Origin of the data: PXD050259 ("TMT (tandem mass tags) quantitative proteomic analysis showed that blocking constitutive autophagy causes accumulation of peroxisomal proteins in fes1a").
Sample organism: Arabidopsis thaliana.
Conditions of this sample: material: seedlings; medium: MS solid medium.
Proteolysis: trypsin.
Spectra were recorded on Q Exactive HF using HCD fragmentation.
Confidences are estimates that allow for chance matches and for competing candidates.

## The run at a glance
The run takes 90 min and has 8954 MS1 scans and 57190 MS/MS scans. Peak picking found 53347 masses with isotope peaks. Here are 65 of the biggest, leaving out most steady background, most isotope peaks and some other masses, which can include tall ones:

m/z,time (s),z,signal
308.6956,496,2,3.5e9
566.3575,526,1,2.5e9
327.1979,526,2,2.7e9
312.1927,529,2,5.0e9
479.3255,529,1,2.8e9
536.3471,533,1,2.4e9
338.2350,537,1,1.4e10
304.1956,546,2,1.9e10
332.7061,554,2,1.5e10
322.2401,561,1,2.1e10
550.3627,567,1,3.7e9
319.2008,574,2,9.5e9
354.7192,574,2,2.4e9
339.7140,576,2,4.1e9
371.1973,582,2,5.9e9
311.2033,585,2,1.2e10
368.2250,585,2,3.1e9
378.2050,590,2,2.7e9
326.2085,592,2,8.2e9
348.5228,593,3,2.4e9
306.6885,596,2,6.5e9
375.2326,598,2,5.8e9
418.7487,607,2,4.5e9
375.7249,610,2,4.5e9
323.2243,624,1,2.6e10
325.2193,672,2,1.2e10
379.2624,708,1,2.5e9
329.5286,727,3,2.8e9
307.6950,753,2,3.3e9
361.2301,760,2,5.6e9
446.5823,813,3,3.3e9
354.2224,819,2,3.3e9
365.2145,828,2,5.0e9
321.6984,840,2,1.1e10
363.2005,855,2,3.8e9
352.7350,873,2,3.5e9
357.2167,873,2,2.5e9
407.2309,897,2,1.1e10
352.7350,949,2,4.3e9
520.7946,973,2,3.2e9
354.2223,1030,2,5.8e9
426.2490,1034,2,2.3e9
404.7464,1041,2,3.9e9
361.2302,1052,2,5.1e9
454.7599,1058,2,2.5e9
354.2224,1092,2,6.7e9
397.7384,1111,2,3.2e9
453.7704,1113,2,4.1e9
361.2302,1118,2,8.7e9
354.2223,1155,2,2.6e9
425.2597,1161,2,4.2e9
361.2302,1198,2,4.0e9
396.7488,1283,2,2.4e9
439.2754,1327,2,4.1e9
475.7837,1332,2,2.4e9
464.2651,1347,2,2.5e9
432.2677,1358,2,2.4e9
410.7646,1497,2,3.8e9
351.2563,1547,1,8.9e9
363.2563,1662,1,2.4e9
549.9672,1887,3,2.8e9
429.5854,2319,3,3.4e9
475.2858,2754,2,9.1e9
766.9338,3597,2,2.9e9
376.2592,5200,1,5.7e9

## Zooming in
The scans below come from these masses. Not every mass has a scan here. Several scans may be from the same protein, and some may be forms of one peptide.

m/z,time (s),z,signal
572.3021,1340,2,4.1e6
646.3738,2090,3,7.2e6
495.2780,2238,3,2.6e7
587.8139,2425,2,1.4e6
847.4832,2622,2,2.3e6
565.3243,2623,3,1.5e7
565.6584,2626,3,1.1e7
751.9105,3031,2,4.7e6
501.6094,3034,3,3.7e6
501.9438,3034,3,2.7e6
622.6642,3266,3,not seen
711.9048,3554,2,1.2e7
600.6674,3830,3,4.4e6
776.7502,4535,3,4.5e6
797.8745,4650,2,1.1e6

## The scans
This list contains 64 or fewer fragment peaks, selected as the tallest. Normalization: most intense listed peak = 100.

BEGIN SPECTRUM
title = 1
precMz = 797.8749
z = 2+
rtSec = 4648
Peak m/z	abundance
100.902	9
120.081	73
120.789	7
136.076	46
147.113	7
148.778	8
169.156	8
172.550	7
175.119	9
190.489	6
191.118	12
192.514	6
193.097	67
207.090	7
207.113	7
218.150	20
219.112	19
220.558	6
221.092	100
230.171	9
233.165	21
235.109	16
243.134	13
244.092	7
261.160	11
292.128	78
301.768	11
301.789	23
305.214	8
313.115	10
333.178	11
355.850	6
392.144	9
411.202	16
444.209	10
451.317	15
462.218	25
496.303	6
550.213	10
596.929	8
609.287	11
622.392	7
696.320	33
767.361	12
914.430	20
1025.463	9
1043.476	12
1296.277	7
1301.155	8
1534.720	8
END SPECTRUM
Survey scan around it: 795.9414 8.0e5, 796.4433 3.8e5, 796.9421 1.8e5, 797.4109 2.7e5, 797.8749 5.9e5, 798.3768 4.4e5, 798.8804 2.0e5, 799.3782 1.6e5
Fragment ions: -
Top hit: not identified

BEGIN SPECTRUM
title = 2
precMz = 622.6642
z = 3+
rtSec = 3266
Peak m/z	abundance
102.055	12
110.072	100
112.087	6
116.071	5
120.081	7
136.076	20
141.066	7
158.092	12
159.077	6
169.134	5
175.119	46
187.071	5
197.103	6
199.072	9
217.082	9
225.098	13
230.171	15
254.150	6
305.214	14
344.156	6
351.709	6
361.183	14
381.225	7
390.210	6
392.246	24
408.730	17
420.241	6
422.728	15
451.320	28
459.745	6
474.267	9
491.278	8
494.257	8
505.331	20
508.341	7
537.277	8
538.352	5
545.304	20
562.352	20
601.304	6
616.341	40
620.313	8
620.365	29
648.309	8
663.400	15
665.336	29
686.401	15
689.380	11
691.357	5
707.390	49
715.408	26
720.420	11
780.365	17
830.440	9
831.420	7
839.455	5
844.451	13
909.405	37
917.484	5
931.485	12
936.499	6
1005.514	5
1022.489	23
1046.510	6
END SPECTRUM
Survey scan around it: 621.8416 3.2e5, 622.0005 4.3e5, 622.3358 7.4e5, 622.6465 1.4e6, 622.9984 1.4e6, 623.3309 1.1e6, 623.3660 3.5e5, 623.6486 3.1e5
Fragment ions: -
Top hit: unknown
Seems to contain ions of: [+304.2071]-SLDSHIEDQFASGR (3+), giving y1 175.119, y4 390.210, b2 505.331, y5 537.277, y6 665.336, b4 707.390, y7 780.365, b5 844.451, y8 909.405, y9 1022.489

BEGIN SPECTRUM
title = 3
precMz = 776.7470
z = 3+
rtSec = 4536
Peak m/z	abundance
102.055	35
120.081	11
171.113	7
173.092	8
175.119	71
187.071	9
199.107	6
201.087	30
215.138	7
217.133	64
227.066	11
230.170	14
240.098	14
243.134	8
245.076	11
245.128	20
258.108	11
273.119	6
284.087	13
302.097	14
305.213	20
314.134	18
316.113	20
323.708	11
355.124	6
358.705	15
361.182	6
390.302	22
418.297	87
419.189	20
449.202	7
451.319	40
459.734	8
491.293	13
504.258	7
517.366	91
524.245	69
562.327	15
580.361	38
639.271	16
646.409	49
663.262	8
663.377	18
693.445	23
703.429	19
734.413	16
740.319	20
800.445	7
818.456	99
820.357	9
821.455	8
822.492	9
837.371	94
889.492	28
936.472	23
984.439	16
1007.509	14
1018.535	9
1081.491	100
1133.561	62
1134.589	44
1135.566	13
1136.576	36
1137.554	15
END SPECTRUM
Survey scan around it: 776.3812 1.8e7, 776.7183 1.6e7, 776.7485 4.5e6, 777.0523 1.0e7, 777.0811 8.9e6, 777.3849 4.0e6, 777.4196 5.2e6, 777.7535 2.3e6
Fragment ions:
ion	m/z
immonium E	102.055
cleaved tag	305.213
y1	451.319
b1	491.293
b2	562.327
y2	580.361
b3	663.377
y3	693.445
b4	734.413
y4	822.492
b6	936.472
b7	1007.509
Top hit: [+304.2071]-WATASDAEIEQELEK[+304.2071], probability 99%
From: Glutamate--tRNA ligase, chloroplastic/mitochondrial (OVA3, Q9FEA2)

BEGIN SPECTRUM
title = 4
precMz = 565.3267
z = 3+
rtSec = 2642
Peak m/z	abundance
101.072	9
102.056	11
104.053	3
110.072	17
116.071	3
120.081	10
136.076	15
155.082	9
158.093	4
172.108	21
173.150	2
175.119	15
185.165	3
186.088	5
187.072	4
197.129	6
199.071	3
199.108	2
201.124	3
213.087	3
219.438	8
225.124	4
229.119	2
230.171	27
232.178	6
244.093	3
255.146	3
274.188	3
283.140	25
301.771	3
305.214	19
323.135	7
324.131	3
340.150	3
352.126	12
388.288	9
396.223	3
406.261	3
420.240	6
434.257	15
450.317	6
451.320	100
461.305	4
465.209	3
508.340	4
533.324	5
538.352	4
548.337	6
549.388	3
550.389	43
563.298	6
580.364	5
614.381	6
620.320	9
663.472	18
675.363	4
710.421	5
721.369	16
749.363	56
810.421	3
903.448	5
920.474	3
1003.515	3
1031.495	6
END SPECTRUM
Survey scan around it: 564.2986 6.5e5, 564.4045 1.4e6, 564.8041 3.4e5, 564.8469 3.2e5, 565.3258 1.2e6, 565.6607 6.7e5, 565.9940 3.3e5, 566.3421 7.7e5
Fragment ions:
ion	m/z
immonium Q	101.072
immonium E	102.056
internal-PG	155.082
internal-GQ-CO	158.093
internal-GQ	186.088
internal-EG	187.072
internal-PGQ	283.140
cleaved tag	305.214
internal-PGQI	396.223
a1	406.261
b1	434.257
y1	451.320
y2	550.389
b2	563.298
b3	620.320
y3	663.472
a4	721.369
b4	749.363
b7	1031.495
Top hit: [+304.2071]-EEGEPGQIVK[+304.2071], probability 99%
From: Large ribosomal subunit protein uL24c (RPL24, P92959)

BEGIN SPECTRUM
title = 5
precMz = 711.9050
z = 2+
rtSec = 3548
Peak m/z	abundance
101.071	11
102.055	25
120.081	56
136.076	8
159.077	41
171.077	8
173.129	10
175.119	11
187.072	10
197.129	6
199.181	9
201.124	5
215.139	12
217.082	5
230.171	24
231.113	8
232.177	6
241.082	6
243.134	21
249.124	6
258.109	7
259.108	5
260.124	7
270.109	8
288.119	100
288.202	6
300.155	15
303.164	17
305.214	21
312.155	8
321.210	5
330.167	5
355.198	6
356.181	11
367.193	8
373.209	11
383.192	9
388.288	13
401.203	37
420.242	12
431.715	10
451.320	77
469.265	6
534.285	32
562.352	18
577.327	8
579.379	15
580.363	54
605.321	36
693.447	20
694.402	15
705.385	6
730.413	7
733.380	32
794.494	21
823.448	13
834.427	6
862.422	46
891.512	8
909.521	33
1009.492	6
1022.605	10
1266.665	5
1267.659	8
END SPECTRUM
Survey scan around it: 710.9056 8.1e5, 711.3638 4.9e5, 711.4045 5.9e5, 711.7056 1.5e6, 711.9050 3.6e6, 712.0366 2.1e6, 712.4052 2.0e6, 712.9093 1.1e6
Fragment ions:
ion	m/z
immonium E	102.055
b2	159.077
internal-GE	187.072
internal-TI-H2O	197.129
internal-TI	215.139
internal-DT	217.082
internal-EL	243.134
a3	260.124
b3-H2O	270.109
b3	288.119
internal-GEL	300.155
cleaved tag	305.214
internal-IDT-H2O	312.155
internal-IDT	330.167
a4	373.209
b4-H2O	383.192
b4	401.203
y1	451.320
y2-H2O	562.352
y2	580.363
y3	693.447
y4	794.494
y5-H2O	891.512
y5	909.521
y6	1022.605
Top hit: TGELIDTIEK[+304.2071], probability 99%
From: Large ribosomal subunit protein uL24c (RPL24, P92959)

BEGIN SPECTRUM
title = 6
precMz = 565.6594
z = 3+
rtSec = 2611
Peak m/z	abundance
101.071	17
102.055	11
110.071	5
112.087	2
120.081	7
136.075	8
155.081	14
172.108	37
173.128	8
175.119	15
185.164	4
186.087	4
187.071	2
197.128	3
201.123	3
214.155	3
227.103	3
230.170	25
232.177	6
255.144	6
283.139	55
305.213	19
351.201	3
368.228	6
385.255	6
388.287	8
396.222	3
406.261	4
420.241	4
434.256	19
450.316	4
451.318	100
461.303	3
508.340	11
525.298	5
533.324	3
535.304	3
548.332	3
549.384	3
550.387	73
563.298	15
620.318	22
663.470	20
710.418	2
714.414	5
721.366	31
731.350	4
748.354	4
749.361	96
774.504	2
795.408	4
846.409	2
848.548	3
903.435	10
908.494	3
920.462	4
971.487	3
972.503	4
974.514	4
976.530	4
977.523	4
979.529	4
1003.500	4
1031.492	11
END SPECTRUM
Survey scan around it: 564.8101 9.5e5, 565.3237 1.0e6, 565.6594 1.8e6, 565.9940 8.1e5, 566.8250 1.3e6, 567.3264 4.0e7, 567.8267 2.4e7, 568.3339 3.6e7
Fragment ions:
ion	m/z
immonium Q	101.071
immonium E	102.055
internal-PG	155.081
internal-GQ	186.087
internal-EG	187.071
internal-EP	227.103
internal-PGQ	283.139
cleaved tag	305.213
internal-PGQI	396.222
a1	406.261
b1	434.256
y1	451.318
a2	535.304
y2	550.387
b2	563.298
b3	620.318
y3	663.470
a4	721.366
b4-H2O	731.350
b4	749.361
y4-NH3	774.504
b5	846.409
y5	848.548
b6	903.435
a7	1003.500
b7	1031.492
Top hit: [+304.2071]-EEGEPGQIVK[+304.2071] as its M+1 isotope, probability 99%
From: Large ribosomal subunit protein uL24c (RPL24, P92959)

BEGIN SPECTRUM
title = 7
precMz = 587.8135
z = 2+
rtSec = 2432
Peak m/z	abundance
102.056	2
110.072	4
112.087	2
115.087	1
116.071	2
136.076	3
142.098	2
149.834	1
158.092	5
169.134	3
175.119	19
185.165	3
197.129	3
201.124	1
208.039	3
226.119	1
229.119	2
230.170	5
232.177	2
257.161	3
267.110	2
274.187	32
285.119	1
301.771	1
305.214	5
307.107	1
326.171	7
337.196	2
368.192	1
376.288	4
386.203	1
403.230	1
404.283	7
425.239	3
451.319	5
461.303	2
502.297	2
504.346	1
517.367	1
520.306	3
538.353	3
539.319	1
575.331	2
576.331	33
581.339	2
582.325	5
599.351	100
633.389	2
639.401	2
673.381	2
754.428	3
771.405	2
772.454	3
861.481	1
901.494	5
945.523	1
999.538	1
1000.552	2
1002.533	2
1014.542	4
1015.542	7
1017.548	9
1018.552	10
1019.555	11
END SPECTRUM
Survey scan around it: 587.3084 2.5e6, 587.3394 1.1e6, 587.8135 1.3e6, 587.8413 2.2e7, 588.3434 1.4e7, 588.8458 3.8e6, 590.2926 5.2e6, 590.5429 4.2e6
Fragment ions: -
Top hit: unassigned
Seems to contain ions of: [+304.2071]-VGDPVEVR (2+), giving y1 175.119, y2 274.187, y3 403.230, b2 461.303, y4 502.297, b3 576.331, y5 599.351, b4 673.381, y7 771.405, b5 772.454, b6 901.494

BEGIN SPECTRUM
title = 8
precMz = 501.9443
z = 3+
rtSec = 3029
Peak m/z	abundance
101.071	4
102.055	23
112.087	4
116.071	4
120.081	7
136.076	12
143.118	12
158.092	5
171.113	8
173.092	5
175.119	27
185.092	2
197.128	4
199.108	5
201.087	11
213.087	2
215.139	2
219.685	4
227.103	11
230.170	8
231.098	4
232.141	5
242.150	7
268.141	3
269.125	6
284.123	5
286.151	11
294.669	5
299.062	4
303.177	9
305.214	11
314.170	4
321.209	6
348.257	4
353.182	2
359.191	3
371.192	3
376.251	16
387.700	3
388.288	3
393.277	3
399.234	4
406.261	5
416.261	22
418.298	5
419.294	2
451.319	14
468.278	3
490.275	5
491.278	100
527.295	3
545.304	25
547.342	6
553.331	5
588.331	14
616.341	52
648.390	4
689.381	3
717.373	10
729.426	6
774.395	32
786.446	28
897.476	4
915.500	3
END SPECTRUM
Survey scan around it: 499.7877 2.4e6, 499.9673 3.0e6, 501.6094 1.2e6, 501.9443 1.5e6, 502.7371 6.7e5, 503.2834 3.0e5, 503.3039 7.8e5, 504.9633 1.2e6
Fragment ions:
ion	m/z
immonium Q	101.071
immonium E	102.055
immonium R-NH3	112.087
internal-GL-CO	143.118
y1-NH3	158.092
internal-GL	171.113
internal-AE-CO	173.092
y1	175.119
internal-DP-CO	185.092
internal-PE-CO	199.108
internal-AE	201.087
internal-DP	213.087
internal-PE	227.103
internal-IQ	242.150
internal-PEG	284.123
y2-NH3	286.151
y2	303.177
cleaved tag	305.214
internal-LAE	314.170
a1	348.257
internal-EIQ-H2O	353.182
internal-EIQ	371.192
b1	376.251
y3-NH3	399.234
y3	416.261
b2	491.278
y4-H2O	527.295
y4	545.304
b3	588.331
y5	616.341
a4	689.381
b4	717.373
y6	729.426
b5	774.395
y7	786.446
y8-H2O	897.476
Top hit: [+304.2071]-ADPEGLAEIQR as its M+1 isotope, probability 99%
From: Zinc-binding dehydrogenase, putative (Q8LBA4)

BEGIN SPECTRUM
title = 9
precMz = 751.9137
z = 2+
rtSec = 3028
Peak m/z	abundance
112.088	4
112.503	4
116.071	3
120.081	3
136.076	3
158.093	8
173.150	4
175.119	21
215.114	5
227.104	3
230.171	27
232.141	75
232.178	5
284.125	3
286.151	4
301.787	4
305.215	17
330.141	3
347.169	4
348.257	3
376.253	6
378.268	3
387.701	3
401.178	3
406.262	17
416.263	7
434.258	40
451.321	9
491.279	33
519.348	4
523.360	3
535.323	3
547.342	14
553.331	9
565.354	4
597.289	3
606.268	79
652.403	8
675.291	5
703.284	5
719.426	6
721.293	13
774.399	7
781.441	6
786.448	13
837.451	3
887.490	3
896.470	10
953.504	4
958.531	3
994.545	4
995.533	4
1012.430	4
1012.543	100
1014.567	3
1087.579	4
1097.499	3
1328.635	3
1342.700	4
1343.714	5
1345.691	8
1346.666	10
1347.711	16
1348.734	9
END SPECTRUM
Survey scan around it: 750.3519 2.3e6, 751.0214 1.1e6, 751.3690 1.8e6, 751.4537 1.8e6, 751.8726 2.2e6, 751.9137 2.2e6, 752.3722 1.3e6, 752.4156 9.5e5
Fragment ions:
ion	m/z
immonium R-NH3	112.088
y1-NH3	158.093
y1	175.119
internal-PEG	284.125
y2-NH3	286.151
cleaved tag	305.215
a1	348.257
b1	376.253
y3	416.263
b2	491.279
internal-PEGLAE	597.289
b5	774.399
y7	786.448
b6	887.490
b7	958.531
y9-H2O	994.545
y9	1012.543
Top hit: [+304.2071]-ADPEGLAEIQR, probability 99%
From: Zinc-binding dehydrogenase, putative (Q8LBA4)

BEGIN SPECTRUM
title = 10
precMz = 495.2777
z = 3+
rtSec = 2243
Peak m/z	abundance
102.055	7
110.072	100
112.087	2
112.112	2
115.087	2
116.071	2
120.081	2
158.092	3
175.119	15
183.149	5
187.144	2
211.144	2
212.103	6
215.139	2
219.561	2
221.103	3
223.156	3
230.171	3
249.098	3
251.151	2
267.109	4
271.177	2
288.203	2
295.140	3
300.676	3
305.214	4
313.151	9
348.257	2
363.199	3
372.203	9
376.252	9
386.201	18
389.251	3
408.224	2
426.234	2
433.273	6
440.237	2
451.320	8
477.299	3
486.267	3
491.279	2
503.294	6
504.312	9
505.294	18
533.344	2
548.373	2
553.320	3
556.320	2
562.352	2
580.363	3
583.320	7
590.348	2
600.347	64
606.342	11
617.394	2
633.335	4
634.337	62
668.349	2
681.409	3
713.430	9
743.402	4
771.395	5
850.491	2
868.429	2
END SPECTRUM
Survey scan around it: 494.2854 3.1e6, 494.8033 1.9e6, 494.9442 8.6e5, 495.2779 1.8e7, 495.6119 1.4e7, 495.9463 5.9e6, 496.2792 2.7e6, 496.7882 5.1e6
Fragment ions:
ion	m/z
immonium E	102.055
immonium H	110.072
immonium R-NH3	112.087
y1-NH3	158.092
y1	175.119
internal-LP-CO	183.149
internal-TL-CO	187.144
internal-LP	211.144
internal-PN	212.103
internal-TL	215.139
internal-HL-CO	223.156
internal-EH-H2O	249.098
internal-HL	251.151
internal-EH	267.109
y2-NH3	271.177
y2	288.203
internal-PNT-H2O	295.140
y5^2	300.676
cleaved tag	305.214
internal-PNT	313.151
a1	348.257
b1	376.252
b4^2	386.201
y3	389.251
internal-LPNT	426.234
a2	477.299
y4-NH3	486.267
y4	503.294
b2	505.294
y5-NH3	583.320
y5	600.347
a3	606.342
b3	634.337
y6	713.430
a4	743.402
b4	771.395
y7	850.491
Top hit: [+304.2071]-AEEHLPNTLR, probability 99%
From: Glutamate--tRNA ligase, chloroplastic/mitochondrial (OVA3, Q9FEA2)

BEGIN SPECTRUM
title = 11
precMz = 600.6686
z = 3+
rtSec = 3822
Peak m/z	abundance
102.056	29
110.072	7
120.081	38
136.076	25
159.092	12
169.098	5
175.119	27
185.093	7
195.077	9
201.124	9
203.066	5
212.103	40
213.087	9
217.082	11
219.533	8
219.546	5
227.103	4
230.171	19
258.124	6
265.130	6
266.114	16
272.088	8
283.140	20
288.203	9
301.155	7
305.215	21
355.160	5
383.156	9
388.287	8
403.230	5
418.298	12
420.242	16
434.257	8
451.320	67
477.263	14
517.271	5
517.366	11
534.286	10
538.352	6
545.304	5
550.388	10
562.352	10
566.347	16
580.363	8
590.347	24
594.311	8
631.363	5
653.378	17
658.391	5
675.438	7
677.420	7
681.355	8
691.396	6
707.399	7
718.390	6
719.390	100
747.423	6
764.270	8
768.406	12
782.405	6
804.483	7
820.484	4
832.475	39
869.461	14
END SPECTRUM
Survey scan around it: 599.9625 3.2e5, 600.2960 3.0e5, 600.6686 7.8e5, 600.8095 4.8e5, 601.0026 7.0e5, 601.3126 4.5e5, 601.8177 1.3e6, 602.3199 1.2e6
Fragment ions:
ion	m/z
immonium E	102.056
cleaved tag	305.215
b1	420.242
y1	451.320
b2	477.263
a3	562.352
y2	566.347
b3	590.347
y3	653.378
a4	691.396
b4	719.390
y4	768.406
a5	804.483
b5	832.475
y5	869.461
Top hit: [+304.2071]-DGIELVTDSDK[+304.2071], probability 99%
From: Glutamate--tRNA ligase, chloroplastic/mitochondrial (OVA3, Q9FEA2)
Likely co-fragmented peptide: [+304.2071]-DGGFTETQLQELR (3+), giving y1 175.119, y2 288.203, b3 534.286, y4 545.304, y5 658.391, b4 681.355, b5 782.405

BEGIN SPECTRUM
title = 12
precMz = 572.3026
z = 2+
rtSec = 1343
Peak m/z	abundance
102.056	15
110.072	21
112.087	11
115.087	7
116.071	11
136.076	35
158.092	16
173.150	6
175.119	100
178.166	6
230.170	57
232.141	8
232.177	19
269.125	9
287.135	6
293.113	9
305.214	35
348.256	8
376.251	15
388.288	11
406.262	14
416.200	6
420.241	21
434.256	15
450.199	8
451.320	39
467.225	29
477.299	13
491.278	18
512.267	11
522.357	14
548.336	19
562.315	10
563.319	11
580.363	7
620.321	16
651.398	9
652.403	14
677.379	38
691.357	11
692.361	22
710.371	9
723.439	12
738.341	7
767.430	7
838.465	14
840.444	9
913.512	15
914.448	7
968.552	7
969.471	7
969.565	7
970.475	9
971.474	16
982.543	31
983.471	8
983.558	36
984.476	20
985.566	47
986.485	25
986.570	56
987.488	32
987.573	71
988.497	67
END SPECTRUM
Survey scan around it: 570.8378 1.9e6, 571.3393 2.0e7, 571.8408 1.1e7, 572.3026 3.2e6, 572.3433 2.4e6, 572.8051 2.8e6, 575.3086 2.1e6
Fragment ions:
ion	m/z
immonium E	102.056
immonium R-NH3	112.087
immonium Y	136.076
y1-NH3	158.092
y1	175.119
y2-NH3	287.135
cleaved tag	305.214
b1	406.262
y3-NH3	450.199
y3	467.225
b2	477.299
b3	548.336
b4	677.379
y6	738.341
b5	840.444
Top hit: [+304.2071]-TAAEYER, probability 99%
From: Protein RETICULATA-RELATED 4, chloroplastic (RER4, Q94CJ5)

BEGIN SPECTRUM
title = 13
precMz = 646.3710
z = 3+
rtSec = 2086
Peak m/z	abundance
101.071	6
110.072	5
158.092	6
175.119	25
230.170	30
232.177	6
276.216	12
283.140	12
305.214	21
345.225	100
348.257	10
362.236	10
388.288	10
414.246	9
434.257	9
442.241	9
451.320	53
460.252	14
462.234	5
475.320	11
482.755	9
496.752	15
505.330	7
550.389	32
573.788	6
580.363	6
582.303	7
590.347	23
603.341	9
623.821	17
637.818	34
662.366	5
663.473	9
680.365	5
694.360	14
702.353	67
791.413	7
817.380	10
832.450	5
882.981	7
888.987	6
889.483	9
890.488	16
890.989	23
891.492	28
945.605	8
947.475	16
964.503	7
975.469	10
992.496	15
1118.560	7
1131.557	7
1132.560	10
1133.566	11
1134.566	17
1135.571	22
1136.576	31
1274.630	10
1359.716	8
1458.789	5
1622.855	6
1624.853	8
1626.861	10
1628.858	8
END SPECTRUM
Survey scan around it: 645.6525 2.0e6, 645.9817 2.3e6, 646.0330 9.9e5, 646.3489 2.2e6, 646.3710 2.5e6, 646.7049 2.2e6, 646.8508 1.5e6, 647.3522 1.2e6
Compared with scan 4, this peptide measures about 243.13 Da heavier. Shared peaks include that scan's y1, y2 and y3. Moved by the same mass: scan 4's b4 to 992.496 (b6 here), b7 to 1274.630 (b9 here).
Fragment ions:
ion	m/z
immonium Q	101.071
internal-PGQ	283.140
cleaved tag	305.214
y1	451.320
b6^2	496.752
y2	550.389
b8^2	573.788
b9^2	637.818
y3	663.473
b10^2	694.360
y6	945.605
a6	964.503
b6-NH3	975.469
b6	992.496
b9	1274.630
Top hit: [+304.2071]-SREEGEPGQIVK[+304.2071], probability 90%
From: Large ribosomal subunit protein uL24c (RPL24, P92959)

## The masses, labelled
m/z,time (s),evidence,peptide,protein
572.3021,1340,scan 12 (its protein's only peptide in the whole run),[+304.2071]-TAAEYER,RER4 (rests on one peptide)
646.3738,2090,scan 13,[+304.2071]-SREEGEPGQIVK[+304.2071],RPL24
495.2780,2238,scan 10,[+304.2071]-AEEHLPNTLR,OVA3
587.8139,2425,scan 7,unassigned,-
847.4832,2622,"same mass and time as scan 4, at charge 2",[+304.2071]-EEGEPGQIVK[+304.2071],RPL24
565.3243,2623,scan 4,[+304.2071]-EEGEPGQIVK[+304.2071],RPL24
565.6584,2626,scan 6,[+304.2071]-EEGEPGQIVK[+304.2071] as its M+1 isotope,RPL24
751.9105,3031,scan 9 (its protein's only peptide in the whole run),[+304.2071]-ADPEGLAEIQR,"Zinc-binding dehydrogenase, putative (Q8LBA4) (rests on one peptide)"
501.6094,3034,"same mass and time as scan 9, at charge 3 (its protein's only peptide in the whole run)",[+304.2071]-ADPEGLAEIQR,"Zinc-binding dehydrogenase, putative (Q8LBA4) (rests on one peptide)"
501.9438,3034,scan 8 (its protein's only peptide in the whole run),[+304.2071]-ADPEGLAEIQR as its M+1 isotope,"Zinc-binding dehydrogenase, putative (Q8LBA4) (rests on one peptide)"
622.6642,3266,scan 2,unassigned,-
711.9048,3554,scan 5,TGELIDTIEK[+304.2071],RPL24
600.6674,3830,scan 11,[+304.2071]-DGIELVTDSDK[+304.2071],OVA3
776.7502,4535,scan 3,[+304.2071]-WATASDAEIEQELEK[+304.2071],OVA3
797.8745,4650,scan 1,unassigned,-

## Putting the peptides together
- Scans 3, 10 and 11: 3 peptides of Glutamate--tRNA ligase, chloroplastic/mitochondrial (OVA3, Q9FEA2). These scans cover residues 184-198, 264-273 and 415-425 of its 570 residues.
- Scans 4, 5, 6 and 13: 3 peptides of Large ribosomal subunit protein uL24c (RPL24, P92959). These scans cover residues 117-128 and 168-177 of its 198 residues.